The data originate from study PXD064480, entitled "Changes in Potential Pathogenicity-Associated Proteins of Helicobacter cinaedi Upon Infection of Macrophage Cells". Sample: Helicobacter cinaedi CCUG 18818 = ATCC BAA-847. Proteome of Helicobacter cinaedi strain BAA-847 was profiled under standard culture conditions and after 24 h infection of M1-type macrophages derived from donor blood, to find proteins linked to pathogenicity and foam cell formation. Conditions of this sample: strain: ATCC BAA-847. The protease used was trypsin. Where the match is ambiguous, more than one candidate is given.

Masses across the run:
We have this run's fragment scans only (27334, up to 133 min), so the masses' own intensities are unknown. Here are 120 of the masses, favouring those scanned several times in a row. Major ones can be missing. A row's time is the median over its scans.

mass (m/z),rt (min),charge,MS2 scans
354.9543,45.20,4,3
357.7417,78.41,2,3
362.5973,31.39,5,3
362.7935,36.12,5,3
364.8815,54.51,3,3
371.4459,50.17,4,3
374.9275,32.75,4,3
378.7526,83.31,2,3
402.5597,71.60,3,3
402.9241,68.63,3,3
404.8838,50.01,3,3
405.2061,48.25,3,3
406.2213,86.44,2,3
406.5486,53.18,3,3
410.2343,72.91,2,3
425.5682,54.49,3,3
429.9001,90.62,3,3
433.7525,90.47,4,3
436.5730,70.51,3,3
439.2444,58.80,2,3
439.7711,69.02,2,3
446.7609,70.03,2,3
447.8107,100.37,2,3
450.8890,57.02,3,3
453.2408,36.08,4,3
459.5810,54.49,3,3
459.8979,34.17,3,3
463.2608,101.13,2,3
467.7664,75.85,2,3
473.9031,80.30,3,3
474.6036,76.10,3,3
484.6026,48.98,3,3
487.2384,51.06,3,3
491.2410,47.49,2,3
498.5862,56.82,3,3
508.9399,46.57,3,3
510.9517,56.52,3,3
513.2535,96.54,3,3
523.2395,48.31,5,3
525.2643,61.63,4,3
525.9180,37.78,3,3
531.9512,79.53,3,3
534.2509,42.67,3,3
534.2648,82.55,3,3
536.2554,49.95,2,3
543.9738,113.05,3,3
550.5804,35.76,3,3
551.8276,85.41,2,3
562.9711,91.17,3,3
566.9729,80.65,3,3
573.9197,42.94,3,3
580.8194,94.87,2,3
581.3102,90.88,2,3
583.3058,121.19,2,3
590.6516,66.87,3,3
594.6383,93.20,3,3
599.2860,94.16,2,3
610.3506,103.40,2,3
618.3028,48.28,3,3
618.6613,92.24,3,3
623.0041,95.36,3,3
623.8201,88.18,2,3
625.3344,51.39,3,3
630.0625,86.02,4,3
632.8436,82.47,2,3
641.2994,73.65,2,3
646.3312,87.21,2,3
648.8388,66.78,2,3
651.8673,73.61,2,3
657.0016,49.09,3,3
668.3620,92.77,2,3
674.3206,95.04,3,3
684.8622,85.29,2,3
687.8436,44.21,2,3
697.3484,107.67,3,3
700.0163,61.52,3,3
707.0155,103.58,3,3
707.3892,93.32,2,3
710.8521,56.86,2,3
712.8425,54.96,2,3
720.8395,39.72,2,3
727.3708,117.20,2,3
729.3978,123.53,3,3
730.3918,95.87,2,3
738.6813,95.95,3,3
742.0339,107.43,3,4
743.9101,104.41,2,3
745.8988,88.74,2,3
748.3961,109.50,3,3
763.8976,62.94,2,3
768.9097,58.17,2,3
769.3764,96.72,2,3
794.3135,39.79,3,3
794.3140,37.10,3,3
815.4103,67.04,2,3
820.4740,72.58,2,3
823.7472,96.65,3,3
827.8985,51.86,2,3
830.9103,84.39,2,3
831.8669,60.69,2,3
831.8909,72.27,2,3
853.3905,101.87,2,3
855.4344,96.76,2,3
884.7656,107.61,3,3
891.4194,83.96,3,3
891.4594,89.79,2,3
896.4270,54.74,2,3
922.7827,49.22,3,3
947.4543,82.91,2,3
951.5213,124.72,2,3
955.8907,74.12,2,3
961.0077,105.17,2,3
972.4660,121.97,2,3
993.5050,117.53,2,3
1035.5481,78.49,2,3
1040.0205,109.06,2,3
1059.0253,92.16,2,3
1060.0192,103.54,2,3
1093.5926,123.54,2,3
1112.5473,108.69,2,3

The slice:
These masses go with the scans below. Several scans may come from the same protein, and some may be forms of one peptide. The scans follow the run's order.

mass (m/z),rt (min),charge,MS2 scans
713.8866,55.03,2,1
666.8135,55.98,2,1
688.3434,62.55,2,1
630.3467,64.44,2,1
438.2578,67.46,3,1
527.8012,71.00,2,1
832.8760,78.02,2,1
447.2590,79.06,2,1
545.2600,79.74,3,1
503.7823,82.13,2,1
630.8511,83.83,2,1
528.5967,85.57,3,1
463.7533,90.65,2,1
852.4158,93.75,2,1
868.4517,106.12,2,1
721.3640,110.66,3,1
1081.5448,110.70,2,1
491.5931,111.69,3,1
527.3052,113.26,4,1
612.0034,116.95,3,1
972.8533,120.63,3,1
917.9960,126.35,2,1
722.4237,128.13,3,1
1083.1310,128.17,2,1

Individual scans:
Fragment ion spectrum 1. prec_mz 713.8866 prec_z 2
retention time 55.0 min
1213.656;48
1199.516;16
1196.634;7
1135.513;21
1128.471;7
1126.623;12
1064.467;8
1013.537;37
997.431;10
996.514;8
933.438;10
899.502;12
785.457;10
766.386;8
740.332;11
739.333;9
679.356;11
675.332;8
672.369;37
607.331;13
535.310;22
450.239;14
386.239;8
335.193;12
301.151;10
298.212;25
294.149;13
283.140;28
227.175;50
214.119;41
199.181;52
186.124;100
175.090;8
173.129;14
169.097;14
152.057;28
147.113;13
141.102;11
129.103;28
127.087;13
Peak identities:
  147.11 y1 +K
  335.19 y3 +ST
  535.31 y5 +SL
  672.37 y6 +H
  785.46 y7 +I
  899.50 y8 +N
  1013.54 y9 +N
  1126.62 y10 +I
  1213.66 y11 +S
  607.33 y11++
  214.12 b2 +NV
  301.15 b3 +S
  129.10 y1-H2O
  996.51 y9-NH3
  1196.63 y11-NH3
  283.14 b3-H2O
  186.12 a2
Suggested sequence: NVSINNIHSLSTK (99%)
From: UvrABC system protein A (uvrA, A0AAI8MLP9)

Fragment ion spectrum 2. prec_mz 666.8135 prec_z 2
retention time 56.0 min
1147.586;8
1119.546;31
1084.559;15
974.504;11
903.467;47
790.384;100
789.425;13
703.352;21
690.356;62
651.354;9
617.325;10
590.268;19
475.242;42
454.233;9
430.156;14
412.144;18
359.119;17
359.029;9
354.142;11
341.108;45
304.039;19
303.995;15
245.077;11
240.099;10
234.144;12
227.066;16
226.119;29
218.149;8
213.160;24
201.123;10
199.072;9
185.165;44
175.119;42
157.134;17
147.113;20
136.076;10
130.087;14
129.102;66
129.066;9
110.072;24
Peak identities:
  175.12 y1 +R
  475.24 y3 +YH
  590.27 y4 +D
  703.35 y5 +L
  790.38 y6 +S
  903.47 y7 +L
  974.50 y8 +A
  245.08 b2 +ED
  359.12 b3 +N
  430.16 b4 +A
  227.07 b2-H2O
  341.11 b3-H2O
  412.14 b4-H2O
  201.12 internal LS
  110.07 imm H
  136.08 imm Y
Suggested sequence: EDNALSLDYHR (99%)
From: Protein hydE (HCBAA847_0797, A0AAI8MM38)

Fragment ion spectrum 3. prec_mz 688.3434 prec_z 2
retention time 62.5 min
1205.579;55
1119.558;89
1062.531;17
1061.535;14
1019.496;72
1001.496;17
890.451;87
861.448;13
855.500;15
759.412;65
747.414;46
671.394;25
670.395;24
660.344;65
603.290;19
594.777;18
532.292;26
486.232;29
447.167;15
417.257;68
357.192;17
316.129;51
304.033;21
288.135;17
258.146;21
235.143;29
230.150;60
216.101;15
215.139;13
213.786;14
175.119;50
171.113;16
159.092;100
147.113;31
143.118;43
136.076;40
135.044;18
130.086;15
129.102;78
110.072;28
Peak identities:
  175.12 y1 +R
  417.26 y4 +GGK
  660.34 y6 +QN[Deamidated]
  759.41 y7 +V
  890.45 y8 +M
  1019.50 y9 +E
  1205.58 y10 +W
  603.29 y10++
  171.11 b2 +AV
  357.19 b3 +W
  486.23 b4 +E
  594.78 y10-NH3++
  143.12 a2
  288.14 internal WE-CO
  316.13 internal WE
  447.17 internal WEM
  159.09 imm W
Suggested sequence: AVWEMVQN[Deamidated]GGKR (99%)
From: Geranyltranstransferase (ispA, A0AAI8QFN9)

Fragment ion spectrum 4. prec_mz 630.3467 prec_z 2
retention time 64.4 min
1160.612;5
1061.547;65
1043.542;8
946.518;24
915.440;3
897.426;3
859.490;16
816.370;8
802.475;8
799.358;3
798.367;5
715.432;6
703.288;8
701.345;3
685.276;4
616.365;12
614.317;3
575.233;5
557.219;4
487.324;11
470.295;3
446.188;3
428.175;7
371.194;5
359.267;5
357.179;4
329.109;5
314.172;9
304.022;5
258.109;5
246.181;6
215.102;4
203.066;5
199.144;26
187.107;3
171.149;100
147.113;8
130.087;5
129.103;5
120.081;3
Peak identities:
  147.11 y1 +K
  246.18 y2 +V
  359.27 y3 +I
  487.32 y4 +Q
  616.37 y5 +E
  715.43 y6 +V
  802.48 y7 +S
  859.49 y8 +G
  946.52 y9 +S
  1061.55 y10 +D
  1160.61 y11 +V
  199.14 b2 +VV
  314.17 b3 +D
  129.10 y1-H2O
  130.09 y1-NH3
  470.30 y4-NH3
  1043.54 y10-H2O
  171.15 a2
  187.11 internal SV
  203.07 internal DS
  215.10 internal VD
  258.11 internal EQ
  357.18 internal VEQ
  371.19 internal EQI
Suggested sequence: VVDSGSVEQIVK (99%)
From: UvrABC system protein A (uvrA, A0AAI8MLP9)

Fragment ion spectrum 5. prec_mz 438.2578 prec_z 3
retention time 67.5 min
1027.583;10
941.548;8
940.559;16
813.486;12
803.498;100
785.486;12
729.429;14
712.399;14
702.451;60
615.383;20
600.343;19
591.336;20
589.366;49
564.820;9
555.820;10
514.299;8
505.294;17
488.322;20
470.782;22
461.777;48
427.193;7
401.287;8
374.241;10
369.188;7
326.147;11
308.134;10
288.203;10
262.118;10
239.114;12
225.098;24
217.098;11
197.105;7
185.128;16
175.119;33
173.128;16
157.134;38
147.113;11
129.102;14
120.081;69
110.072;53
Peak identities:
  175.12 y1 +R
  288.20 y2 +I
  401.29 y3 +L
  488.32 y4 +S
  589.37 y5 +T
  702.45 y6 +L
  803.50 y7 +T
  940.56 y8 +H
  470.78 y8++
  1027.58 y9 +S
  514.30 y9++
  564.82 y10++ +T
  600.34 y11++ +A
  185.13 b2 +IA
  785.49 y7-H2O
  461.78 y8-H2O++
  505.29 y9-H2O++
  555.82 y10-H2O++
  591.34 y11-H2O++
  157.13 a2
  197.11 internal SH-CO
  225.10 internal SH
  239.11 internal HT
  308.13 internal TSH-H2O
  326.15 internal TSH
  427.19 internal TSHT
  110.07 imm H
Suggested sequence: IATSHTLTSLIR (99%)
From: Protein hydE (HCBAA847_0797, A0AAI8MM38)

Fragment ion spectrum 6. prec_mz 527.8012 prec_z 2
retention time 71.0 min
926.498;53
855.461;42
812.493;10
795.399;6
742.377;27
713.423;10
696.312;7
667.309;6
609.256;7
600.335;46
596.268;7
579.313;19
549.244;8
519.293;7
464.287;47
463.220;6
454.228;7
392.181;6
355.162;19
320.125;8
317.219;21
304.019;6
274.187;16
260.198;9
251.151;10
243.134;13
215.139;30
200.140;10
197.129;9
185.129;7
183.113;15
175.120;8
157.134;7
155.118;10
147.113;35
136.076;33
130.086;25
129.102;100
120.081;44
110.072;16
Peak identities:
  147.11 y1 +K
  260.20 y2 +L
  317.22 y3 +G
  464.29 y4 +F
  579.31 y5 +D
  742.38 y6 +Y
  855.46 y7 +L
  926.50 y8 +A
  200.14 b2 +KA
  795.40 b7
  129.10 y1-H2O
  130.09 y1-NH3
  183.11 b2-NH3
  157.13 internal AL-CO
  185.13 internal AL
  320.13 internal DFG
  392.18 internal LYD
  463.22 internal ALYD
  120.08 imm F
  136.08 imm Y
Suggested sequence: KALYDFGLK (99%)
From: Geranyltranstransferase (ispA, A0AAI8QFN9)

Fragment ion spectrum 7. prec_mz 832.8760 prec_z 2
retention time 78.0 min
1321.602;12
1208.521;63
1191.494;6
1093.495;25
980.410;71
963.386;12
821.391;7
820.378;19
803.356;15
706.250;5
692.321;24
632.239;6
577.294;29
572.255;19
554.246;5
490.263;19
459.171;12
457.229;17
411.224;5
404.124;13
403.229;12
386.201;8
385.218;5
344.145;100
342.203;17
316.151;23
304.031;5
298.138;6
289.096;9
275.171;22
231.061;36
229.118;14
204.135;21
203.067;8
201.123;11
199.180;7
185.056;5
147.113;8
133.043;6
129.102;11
Peak identities:
  147.11 y1 +K
  204.14 y2 +G
  275.17 y3 +A
  403.23 y4 +Q
  490.26 y5 +S
  577.29 y6 +S
  692.32 y7 +D
  820.38 y8 +Q
  980.41 y9 +C[Carbamidomethyl]
  1093.50 y10 +I
  1208.52 y11 +D
  1321.60 y12 +I
  231.06 b2 +DD
  344.15 b3 +I
  457.23 b4 +I
  572.26 b5 +D
  129.10 y1-H2O
  385.22 y4-H2O
  386.20 y4-NH3
  803.36 y8-NH3
  963.39 y9-NH3
  1191.49 y11-NH3
  554.25 b5-H2O
  203.07 a2
  316.15 a3
  201.12 internal DI-CO
  229.12 internal DI
  289.10 internal C[Carbamidomethyl]Q
  342.20 internal DII
  404.12 internal C[Carbamidomethyl]QD
  133.04 imm C(cam)
Suggested sequence: DDIIDIC[Carbamidomethyl]QDSSQAGK (99%)
From: Geranyltranstransferase (ispA, A0AAI8QFN9)

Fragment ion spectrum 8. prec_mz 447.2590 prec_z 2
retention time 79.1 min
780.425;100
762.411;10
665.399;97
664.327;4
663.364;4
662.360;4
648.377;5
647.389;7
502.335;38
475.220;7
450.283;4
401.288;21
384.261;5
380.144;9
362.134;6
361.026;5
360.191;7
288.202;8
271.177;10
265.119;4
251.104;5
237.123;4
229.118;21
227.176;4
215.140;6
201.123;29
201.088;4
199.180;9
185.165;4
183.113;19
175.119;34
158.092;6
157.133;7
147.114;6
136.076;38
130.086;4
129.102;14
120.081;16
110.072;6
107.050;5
Peak identities:
  175.12 y1 +R
  288.20 y2 +L
  401.29 y3 +L
  502.34 y4 +T
  665.40 y5 +Y
  780.43 y6 +D
  229.12 b2 +ID
  158.09 y1-NH3
  271.18 y2-NH3
  384.26 y3-NH3
  647.39 y5-H2O
  648.38 y5-NH3
  762.41 y6-H2O
  475.22 b4-H2O
  201.12 a2
  199.18 internal LL-CO
  215.14 internal TL
  227.18 internal LL
  237.12 internal YT-CO
  265.12 internal YT
  362.13 internal DYT-H2O
  380.14 internal DYT
  136.08 imm Y
Suggested sequence: IDYTLLR (99%)
From: Protein hydE (HCBAA847_0797, A0AAI8MM38)

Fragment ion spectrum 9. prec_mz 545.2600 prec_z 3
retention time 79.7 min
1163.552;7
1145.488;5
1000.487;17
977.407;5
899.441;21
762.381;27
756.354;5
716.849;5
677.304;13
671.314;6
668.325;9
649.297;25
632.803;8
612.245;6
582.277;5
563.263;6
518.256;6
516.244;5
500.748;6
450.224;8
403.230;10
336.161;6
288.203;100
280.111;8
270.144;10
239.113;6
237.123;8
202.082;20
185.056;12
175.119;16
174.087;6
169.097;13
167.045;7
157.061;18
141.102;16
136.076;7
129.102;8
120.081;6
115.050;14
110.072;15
Peak identities:
  175.12 y1 +R
  288.20 y2 +I
  403.23 y3 +D
  518.26 y4 +D
  649.30 y5 +M
  762.38 y6 +L
  899.44 y7 +H
  450.22 y7++
  1000.49 y8 +T
  500.75 y8++
  1163.55 y9 +Y
  582.28 y9++
  632.80 y10++ +T
  668.33 y11++ +A
  716.85 y12++ +P
  202.08 b2 +SN
  185.06 b2-NH3
  174.09 a2
  141.10 internal PA-CO
  169.10 internal PA
  239.11 internal TH
  270.14 internal PAT
  671.31 internal PATYTH
  110.07 imm H
  136.08 imm Y
Suggested sequence: SNPATYTHLMDDIR (99%)
From: UvrABC system protein A (uvrA, A0AAI8MLP9)

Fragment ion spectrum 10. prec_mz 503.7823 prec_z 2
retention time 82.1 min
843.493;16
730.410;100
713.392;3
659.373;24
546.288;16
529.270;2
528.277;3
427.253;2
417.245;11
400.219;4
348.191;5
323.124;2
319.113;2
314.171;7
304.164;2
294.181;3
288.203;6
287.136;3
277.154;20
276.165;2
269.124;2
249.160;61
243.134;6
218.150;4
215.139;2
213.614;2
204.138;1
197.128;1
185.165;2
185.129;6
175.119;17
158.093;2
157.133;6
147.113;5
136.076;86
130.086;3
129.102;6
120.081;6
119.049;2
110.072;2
Peak identities:
  175.12 y1 +R
  304.16 y2 +E
  417.25 y3 +L
  546.29 y4 +E
  659.37 y5 +L
  730.41 y6 +A
  843.49 y7 +L
  277.15 b2 +YL
  348.19 b3 +A
  158.09 y1-NH3
  287.14 y2-NH3
  400.22 y3-NH3
  528.28 y4-H2O
  249.16 a2
  157.13 internal LA-CO
  185.13 internal LA
  215.14 internal LE-CO
  243.13 internal LE
  314.17 internal ALE
  427.25 internal LALE
  136.08 imm Y
Suggested sequence: YLALELER (99%)
From: UvrABC system protein A (uvrA, A0AAI8MLP9)

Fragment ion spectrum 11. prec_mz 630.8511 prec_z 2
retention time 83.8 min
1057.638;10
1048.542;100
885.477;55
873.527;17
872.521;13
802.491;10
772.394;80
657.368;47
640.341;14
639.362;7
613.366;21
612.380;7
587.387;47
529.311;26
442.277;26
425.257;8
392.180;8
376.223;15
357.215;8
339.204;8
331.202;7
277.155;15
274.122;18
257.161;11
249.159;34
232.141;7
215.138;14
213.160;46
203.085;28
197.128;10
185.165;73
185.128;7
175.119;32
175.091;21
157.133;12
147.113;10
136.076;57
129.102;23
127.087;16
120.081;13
Peak identities:
  175.12 y1 +R
  232.14 y2 +G
  442.28 y4 +PI
  529.31 y5 +S
  657.37 y6 +Q
  772.39 y7 +D
  885.48 y8 +L
  1048.54 y9 +Y
  213.16 b2 +VI
  376.22 b3 +Y
  639.36 y6-H2O
  640.34 y6-NH3
  185.17 a2
  249.16 internal IY-CO
  277.16 internal IY
  392.18 internal YLD
  136.08 imm Y
Suggested sequence: VIYLDQSPIGR (99%)
From: UvrABC system protein A (uvrA, A0AAI8MLP9)

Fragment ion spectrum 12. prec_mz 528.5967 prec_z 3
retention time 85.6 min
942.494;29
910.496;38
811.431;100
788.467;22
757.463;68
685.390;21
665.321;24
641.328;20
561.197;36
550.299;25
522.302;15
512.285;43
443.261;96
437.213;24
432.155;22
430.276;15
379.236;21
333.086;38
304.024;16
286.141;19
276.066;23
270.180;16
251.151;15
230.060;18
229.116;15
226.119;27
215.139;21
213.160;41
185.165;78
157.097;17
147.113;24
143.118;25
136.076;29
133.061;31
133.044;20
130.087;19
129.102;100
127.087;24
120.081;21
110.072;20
Peak identities:
  147.11 y1 +K
  512.29 y4 +HLD
  641.33 y5 +E
  811.43 y7 +GL
  910.50 y8 +V
  276.07 b2 +C[Carbamidomethyl]D
  333.09 b3 +G
  432.16 b4 +V
  561.20 b5 +E
  129.10 y1-H2O
  130.09 y1-NH3
  133.04 a1
  270.18 internal IVG
  286.14 internal GVE
  437.21 internal GLEH
  110.07 imm H
Suggested sequence: C[Carbamidomethyl]DGVEIVGLEHLDK (99%)
From: UvrABC system protein A (uvrA, A0AAI8MLP9)

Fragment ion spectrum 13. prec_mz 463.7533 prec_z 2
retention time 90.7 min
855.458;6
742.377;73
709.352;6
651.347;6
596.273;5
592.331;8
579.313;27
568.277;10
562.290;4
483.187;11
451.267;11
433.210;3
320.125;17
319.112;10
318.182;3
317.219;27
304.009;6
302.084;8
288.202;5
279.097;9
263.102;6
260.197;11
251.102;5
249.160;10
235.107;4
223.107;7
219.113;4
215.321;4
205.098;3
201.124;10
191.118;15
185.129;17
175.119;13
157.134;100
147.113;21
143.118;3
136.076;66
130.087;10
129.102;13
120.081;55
Against scan 6, the neutral mass is about 128.10 Da lighter. The peaks in common include scan 6's y1, y2, y3, y5, y6 and y7.
Peak identities:
  147.11 y1 +K
  260.20 y2 +L
  317.22 y3 +G
  579.31 y5 +DF
  742.38 y6 +Y
  855.46 y7 +L
  185.13 b2 +AL
  129.10 y1-H2O
  130.09 y1-NH3
  562.29 y5-NH3
  157.13 a2
  205.10 internal FG
  235.11 internal DF-CO
  251.10 internal YD-CO
  263.10 internal DF
  279.10 internal YD
  318.18 internal FGL
  320.13 internal DFG
  433.21 internal DFGL
  483.19 internal YDFG
  120.08 imm F
  136.08 imm Y
Suggested sequence: ALYDFGLK (99%)
From: Geranyltranstransferase (ispA, A0AAI8QFN9)

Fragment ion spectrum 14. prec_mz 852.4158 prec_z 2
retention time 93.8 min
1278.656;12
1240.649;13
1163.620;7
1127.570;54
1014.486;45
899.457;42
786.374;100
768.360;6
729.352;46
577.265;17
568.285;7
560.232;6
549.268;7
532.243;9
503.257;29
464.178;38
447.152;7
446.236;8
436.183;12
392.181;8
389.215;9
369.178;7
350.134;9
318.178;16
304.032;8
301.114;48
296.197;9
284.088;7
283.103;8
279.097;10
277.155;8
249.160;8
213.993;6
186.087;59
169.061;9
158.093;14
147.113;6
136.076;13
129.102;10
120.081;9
Peak identities:
  147.11 y1 +K
  318.18 y4 +GGG
  389.22 y5 +A
  446.24 y6 +G
  503.26 y7 +G
  729.35 y9 +PE
  786.37 y10 +G
  899.46 y11 +I
  1014.49 y12 +D
  1127.57 y13 +L
  1240.65 y14 +I
  186.09 b2 +NA
  301.11 b3 +D
  464.18 b4 +Y
  577.27 b5 +I
  129.10 y1-H2O
  768.36 y10-H2O
  169.06 b2-NH3
  283.10 b3-H2O
  284.09 b3-NH3
  447.15 b4-NH3
  560.23 b5-NH3
  158.09 a2
  436.18 a4
  549.27 a5
  249.16 internal YI-CO
  277.16 internal YI
  279.10 internal DY
  350.13 internal ADY
  392.18 internal DYI
  136.08 imm Y
Suggested sequence: NADYILDIGPEGGAGGGK (99%)
From: UvrABC system protein A (uvrA, A0AAI8MLP9)

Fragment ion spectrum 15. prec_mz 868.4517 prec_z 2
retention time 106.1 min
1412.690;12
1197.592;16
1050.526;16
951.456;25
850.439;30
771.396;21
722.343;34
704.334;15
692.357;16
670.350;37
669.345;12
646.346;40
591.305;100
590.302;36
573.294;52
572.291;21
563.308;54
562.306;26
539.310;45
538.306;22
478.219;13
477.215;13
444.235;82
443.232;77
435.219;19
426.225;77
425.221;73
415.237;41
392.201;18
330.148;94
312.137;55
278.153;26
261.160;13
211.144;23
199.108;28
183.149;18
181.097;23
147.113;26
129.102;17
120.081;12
Peak identities:
  147.11 y1 +K
  435.22 y5
  591.31 y7 +GV
  692.36 y8 +T
  951.46 y10 +C[Carbamidomethyl]V
  1050.53 y11 +V
  1197.59 y12 +F
  1412.69 y14 +SQ
  211.14 b2 +IP
  129.10 y1-H2O
  573.29 y7-H2O
  183.15 a2
  120.08 imm F
Suggested sequence: IPLSQFVC[Carbamidomethyl]VTGVSGSGK (90%)
From: UvrABC system protein A (uvrA, A0AAI8MLP9)

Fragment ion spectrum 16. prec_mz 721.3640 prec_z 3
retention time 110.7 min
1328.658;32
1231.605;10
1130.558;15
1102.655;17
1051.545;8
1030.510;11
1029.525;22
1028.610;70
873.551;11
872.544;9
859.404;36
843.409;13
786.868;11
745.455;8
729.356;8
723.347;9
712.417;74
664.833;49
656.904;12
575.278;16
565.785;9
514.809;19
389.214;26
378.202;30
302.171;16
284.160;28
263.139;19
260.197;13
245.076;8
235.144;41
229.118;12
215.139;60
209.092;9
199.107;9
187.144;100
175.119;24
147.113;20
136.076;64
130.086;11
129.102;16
Peak identities:
  175.12 y1 +R
  389.21 y3 +VD
  575.28 y5 +AD
  859.40 y7 +HF
  1130.56 y10 +TGL
  565.79 y10++
  1231.61 y11 +T
  1328.66 y12 +P
  664.83 y12++
  729.36 y13++ +E
  786.87 y14++ +D
  843.41 y15++ +L
  215.14 b2 +TL
  378.20 b3 +Y
  187.14 a2
  199.11 internal PT
  229.12 internal LD
  235.14 internal YV-CO
  245.08 internal DE
  263.14 internal YV
  136.08 imm Y
Suggested sequence: TLYVLDEPTTGLHFADVDR (99%)
From: UvrABC system protein A (uvrA, A0AAI8MLP9)

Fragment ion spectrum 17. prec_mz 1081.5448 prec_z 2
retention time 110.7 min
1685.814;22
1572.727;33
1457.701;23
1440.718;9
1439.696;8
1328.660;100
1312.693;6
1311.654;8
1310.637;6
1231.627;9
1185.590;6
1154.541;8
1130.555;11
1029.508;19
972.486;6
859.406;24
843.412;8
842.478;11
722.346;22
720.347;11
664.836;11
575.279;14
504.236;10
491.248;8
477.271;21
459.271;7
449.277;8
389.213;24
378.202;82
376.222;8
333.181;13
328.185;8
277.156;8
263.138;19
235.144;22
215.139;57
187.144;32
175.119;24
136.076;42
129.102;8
Same neutral mass as scan 16, at another charge and at about the same time. Recurring here: that scan's y1, y3, y5, y7, y10, y12, y12++ and y15++.
Peak identities:
  175.12 y1 +R
  389.21 y3 +VD
  504.24 y4 +D
  575.28 y5 +A
  722.35 y6 +F
  859.41 y7 +H
  972.49 y8 +L
  1029.51 y9 +G
  1130.56 y10 +T
  1328.66 y12 +PT
  664.84 y12++
  1457.70 y13 +E
  1572.73 y14 +D
  1685.81 y15 +L
  843.41 y15++
  215.14 b2 +TL
  378.20 b3 +Y
  477.27 b4 +V
  1310.64 y12-H2O
  1439.70 y13-H2O
  720.35 y13-H2O++
  187.14 a2
  449.28 a4
  235.14 internal YV-CO
  263.14 internal YV
  277.16 internal LY
  328.19 internal VLD
  376.22 internal LYV
  491.25 internal YVLD
  136.08 imm Y
Suggested sequence: TLYVLDEPTTGLHFADVDR (99%)
From: UvrABC system protein A (uvrA, A0AAI8MLP9)

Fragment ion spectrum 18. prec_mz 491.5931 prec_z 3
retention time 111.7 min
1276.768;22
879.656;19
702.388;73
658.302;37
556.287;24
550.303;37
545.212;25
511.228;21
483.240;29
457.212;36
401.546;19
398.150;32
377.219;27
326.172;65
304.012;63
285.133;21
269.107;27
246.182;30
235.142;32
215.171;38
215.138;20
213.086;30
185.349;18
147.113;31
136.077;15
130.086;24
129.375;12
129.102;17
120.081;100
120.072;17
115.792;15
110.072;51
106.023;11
Peak identities:
  147.11 y1 +K
  246.18 y2 +V
  377.22 y3 +M
  702.39 y6 +PDI
  550.30 y9++ +HFL
  511.23 b4
  658.30 b5 +F
  129.10 y1-H2O
  130.09 y1-NH3
  215.14 a2
  483.24 a4
  213.09 internal PD
  269.11 internal MH
  285.13 internal HF
  326.17 internal LPD
  398.15 internal EMH
  457.21 internal PDIM
  110.07 imm H
  120.08 imm F
Suggested sequence: IEMHFLPDIMVK (99%)
From: UvrABC system protein A (uvrA, A0AAI8MLP9)

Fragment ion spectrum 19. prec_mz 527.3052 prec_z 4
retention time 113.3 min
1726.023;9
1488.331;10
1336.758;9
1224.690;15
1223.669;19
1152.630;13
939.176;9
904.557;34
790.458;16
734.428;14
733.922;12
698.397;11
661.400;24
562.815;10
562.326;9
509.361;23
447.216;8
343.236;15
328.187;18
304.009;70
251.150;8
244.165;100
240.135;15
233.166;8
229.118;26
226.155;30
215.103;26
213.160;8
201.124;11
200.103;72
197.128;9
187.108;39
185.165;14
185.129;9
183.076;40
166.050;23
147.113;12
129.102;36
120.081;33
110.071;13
Peak identities:
  147.11 y1 +K
  244.17 y2 +P
  343.24 y3 +V
  904.56 y8
  698.40 y12++
  733.92 y13++ +A
  790.46 y14++ +L
  200.10 b2 +AQ
  129.10 y1-H2O
  226.16 y2-H2O
  183.08 b2-NH3
  185.13 internal LA
  185.17 internal VL-CO
  187.11 internal DV-CO
  197.13 internal VP
  201.12 internal ID-CO
  213.16 internal VL
  215.10 internal DV
  229.12 internal ID
  251.15 internal HL
  328.19 internal IDV
  661.40 internal PLTHLV
  110.07 imm H
  120.08 imm F
  734.43 y13++ isotope
Suggested sequence: AQIDVLASFEKPLTHLVPK (90%)
From: Protein hydE (HCBAA847_0797, A0AAI8MM38)

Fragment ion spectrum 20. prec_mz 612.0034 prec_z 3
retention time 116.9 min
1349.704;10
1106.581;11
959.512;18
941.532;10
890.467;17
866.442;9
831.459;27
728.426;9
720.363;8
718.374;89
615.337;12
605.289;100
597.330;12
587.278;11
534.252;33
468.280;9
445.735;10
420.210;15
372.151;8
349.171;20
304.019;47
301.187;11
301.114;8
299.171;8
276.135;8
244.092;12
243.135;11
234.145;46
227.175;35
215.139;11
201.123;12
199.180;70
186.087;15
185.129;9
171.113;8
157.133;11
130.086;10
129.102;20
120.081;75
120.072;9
Peak identities:
  234.15 y2 +SK
  349.17 y3 +D
  420.21 y4 +A
  534.25 y5 +N
  605.29 y6 +A
  718.37 y7 +I
  831.46 y8 +I
  959.51 y10 +GA
  1106.58 y11 +F
  227.18 b2 +LI
  728.43 b7
  129.10 y1-H2O
  130.09 y1-NH3
  587.28 y6-H2O
  468.28 b5-H2O
  199.18 a2
  157.13 internal IA-CO
  185.13 internal IA
  186.09 internal AN
  201.12 internal SL
  215.14 internal LE-CO
  243.14 internal LE
  276.14 internal FGA
  299.17 internal IAN
  301.11 internal NAD
  372.15 internal ANAD
  120.08 imm F
Suggested sequence: LIATSLEFGAIIANADSK (98%)
From: Geranyltranstransferase (ispA, A0AAI8QFN9)

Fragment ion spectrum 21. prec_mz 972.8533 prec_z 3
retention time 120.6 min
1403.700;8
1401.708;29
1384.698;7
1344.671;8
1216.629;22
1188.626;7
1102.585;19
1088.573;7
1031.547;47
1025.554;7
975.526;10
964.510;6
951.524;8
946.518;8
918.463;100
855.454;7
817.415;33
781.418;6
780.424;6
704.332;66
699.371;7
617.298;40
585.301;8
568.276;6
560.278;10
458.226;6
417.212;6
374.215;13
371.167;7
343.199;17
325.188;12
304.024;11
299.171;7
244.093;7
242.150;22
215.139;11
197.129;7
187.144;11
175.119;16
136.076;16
Peak identities:
  175.12 y1 +R
  374.22 y3 +AQ
  560.28 y5 +GE
  617.30 y6 +G
  704.33 y7 +S
  817.42 y8 +L
  918.46 y9 +T
  1031.55 y10 +I
  1102.59 y11 +A
  1216.63 y12 +N
  1401.71 y14 +GQ
  242.15 b2 +LQ
  343.20 b3 +T
  699.37 b6 +LQD
  855.45 b8 +VG
  1025.55 b10 +LG
  1188.63 b11 +Y
  325.19 b3-H2O
  780.42 b7-H2O
  187.14 internal TL-CO
  197.13 internal TL-H2O
  215.14 internal TL
  244.09 internal QD
  299.17 internal LGQ
  371.17 internal GQNA
  458.23 internal TLQD
  136.08 imm Y
Suggested sequence: LQTLQDVGLGYITLGQNAITLSGGEAQR (99%)
From: UvrABC system protein A (uvrA, A0AAI8MLP9)

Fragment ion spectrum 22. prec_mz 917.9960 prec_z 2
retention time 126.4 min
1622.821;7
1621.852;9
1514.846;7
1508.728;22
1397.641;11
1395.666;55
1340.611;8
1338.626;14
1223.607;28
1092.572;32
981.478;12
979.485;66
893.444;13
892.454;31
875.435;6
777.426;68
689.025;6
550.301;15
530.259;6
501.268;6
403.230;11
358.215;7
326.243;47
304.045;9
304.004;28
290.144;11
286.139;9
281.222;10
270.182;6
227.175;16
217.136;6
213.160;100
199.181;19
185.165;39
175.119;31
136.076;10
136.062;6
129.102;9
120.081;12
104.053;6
Peak identities:
  175.12 y1 +R
  290.14 y2 +D
  403.23 y3 +L
  550.30 y4 +F
  777.43 y6 +NI
  892.45 y7 +N[Deamidated]
  979.49 y8 +S
  1092.57 y9 +L
  1223.61 y10 +M
  1338.63 y11 +D
  1395.67 y12 +G
  1508.73 y13 +L
  213.16 b2 +VL
  326.24 b3 +L
  875.44 y7-NH3
  185.17 a2
  199.18 internal LL-CO
  227.18 internal LL
  286.14 internal LGD
  104.05 imm M
  120.08 imm F
Suggested sequence: VLLLGDMLSN[Deamidated]NIFLDR as its M+1 isotope (70%)
From: Protein hydE (HCBAA847_0797, A0AAI8MM38), if the peptide is right

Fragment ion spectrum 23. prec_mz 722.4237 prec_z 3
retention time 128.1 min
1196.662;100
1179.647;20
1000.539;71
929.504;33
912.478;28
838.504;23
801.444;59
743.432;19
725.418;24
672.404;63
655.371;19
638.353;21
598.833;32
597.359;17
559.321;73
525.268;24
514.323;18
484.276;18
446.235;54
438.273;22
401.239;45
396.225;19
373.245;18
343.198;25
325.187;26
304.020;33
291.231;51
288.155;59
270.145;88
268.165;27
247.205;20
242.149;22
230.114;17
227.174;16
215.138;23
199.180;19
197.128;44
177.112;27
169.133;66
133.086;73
Peak identities:
  446.24 y4
  559.32 y5 +L
  672.40 y6 +L
  801.44 y7 +E
  929.50 y8 +Q
  1000.54 y9 +A
  1196.66 y11 +PV
  598.83 y11++
  655.37 y12++ +L
  288.16 b3 +SSL
  401.24 b4 +I
  514.32 b5 +L
  743.43 b7 +QT
  912.48 y8-NH3
  270.15 b3-H2O
  725.42 b7-H2O
  838.50 b8-H2O
  373.25 a4
  169.13 internal PV-CO
  197.13 internal PV
  199.18 internal LI-CO
  215.14 internal TL
  227.17 internal LI
  230.11 internal QT
  242.15 internal LQ
  268.17 internal PVA
  325.19 internal LQT-H2O
  343.20 internal LQT
  396.23 internal PVAQ
  484.28 internal QELL
  525.27 internal PVAQE
  638.35 internal PVAQEL
Suggested sequence: SSLILQTLLPVAQELLNNAK (99%)
From: UvrABC system protein A (uvrA, A0AAI8MLP9)

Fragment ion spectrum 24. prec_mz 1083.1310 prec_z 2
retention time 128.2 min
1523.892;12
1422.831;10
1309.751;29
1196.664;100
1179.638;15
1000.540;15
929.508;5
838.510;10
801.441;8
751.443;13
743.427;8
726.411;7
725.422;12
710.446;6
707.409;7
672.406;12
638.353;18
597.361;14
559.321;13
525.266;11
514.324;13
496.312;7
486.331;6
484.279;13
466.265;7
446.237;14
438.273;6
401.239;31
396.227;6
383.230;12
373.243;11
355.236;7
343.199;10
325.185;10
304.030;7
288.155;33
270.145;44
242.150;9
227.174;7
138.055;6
The same neutral mass as scan 23, in a different charge state and at about the same time. Recurring here: scan 23's b7, y4, y5, y6, y7, y8, y9 and y11.
Peak identities:
  446.24 y4
  559.32 y5 +L
  672.41 y6 +L
  801.44 y7 +E
  929.51 y8 +Q
  1000.54 y9 +A
  1196.66 y11 +PV
  1309.75 y12 +L
  1422.83 y13 +L
  1523.89 y14 +T
  288.16 b3 +SSL
  401.24 b4 +I
  514.32 b5 +L
  743.43 b7 +QT
  1179.64 y11-NH3
  270.15 b3-H2O
  383.23 b4-H2O
  496.31 b5-H2O
  725.42 b7-H2O
  726.41 b7-NH3
  838.51 b8-H2O
  373.24 a4
  486.33 a5
  227.17 internal LI
  242.15 internal LQ
  325.19 internal LQT-H2O
  343.20 internal LQT
  355.24 internal ILQ
  396.23 internal PVAQ
  484.28 internal QELL
  525.27 internal PVAQE
  638.35 internal PVAQEL
Suggested sequence: SSLILQTLLPVAQELLNNAK (99%)
From: UvrABC system protein A (uvrA, A0AAI8MLP9)

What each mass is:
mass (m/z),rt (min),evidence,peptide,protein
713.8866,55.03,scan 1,NVSINNIHSLSTK,uvrA
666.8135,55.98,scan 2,EDNALSLDYHR,Protein hydE (A0AAI8MM38)
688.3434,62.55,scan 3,AVWEMVQN[Deamidated]GGKR,ispA
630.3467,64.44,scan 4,VVDSGSVEQIVK,uvrA
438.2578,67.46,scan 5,IATSHTLTSLIR,Protein hydE (A0AAI8MM38)
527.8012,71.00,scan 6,KALYDFGLK,ispA
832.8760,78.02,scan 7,DDIIDIC[Carbamidomethyl]QDSSQAGK,ispA
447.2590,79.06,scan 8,IDYTLLR,Protein hydE (A0AAI8MM38)
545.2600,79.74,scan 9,SNPATYTHLMDDIR,uvrA
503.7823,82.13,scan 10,YLALELER,uvrA
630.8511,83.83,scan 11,VIYLDQSPIGR,uvrA
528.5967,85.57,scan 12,C[Carbamidomethyl]DGVEIVGLEHLDK,uvrA
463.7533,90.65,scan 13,ALYDFGLK,ispA
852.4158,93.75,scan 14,NADYILDIGPEGGAGGGK,uvrA
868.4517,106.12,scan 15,IPLSQFVC[Carbamidomethyl]VTGVSGSGK,uvrA
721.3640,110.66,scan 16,TLYVLDEPTTGLHFADVDR,uvrA
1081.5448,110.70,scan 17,TLYVLDEPTTGLHFADVDR,uvrA
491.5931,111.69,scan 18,IEMHFLPDIMVK,uvrA
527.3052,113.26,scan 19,AQIDVLASFEKPLTHLVPK,Protein hydE (A0AAI8MM38)
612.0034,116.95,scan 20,LIATSLEFGAIIANADSK,ispA
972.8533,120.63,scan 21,LQTLQDVGLGYITLGQNAITLSGGEAQR,uvrA
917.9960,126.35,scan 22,VLLLGDMLSN[Deamidated]NIFLDR as its M+1 isotope (uncertain),"Protein hydE (A0AAI8MM38), if the peptide is right"
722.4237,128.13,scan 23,SSLILQTLLPVAQELLNNAK,uvrA
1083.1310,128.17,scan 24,SSLILQTLLPVAQELLNNAK,uvrA

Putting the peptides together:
- Scans 1, 4, 9, 10, 11, 12, 14, 15, 16, 17, 18, 21, 23 and 24: 12 peptides of UvrABC system protein A (uvrA, A0AAI8MLP9). These scans cover residues 605-654, 659-683, 687-700, 739-750, 798-825, 840-858, 885-914 and 926-933 of its 946 residues.
- Scans 2, 5, 8 and 19: 4 peptides of Protein hydE (HCBAA847_0797, A0AAI8MM38). These scans cover residues 287-305, 384-395 and 521-538 of its 620 residues. Scan 22 may belong here too.
- Scans 3, 6, 7, 13 and 20: 5 peptides of Geranyltranstransferase (ispA, A0AAI8QFN9). These scans cover residues 32-43, 180-197, 200-208 and 217-231 of its 289 residues.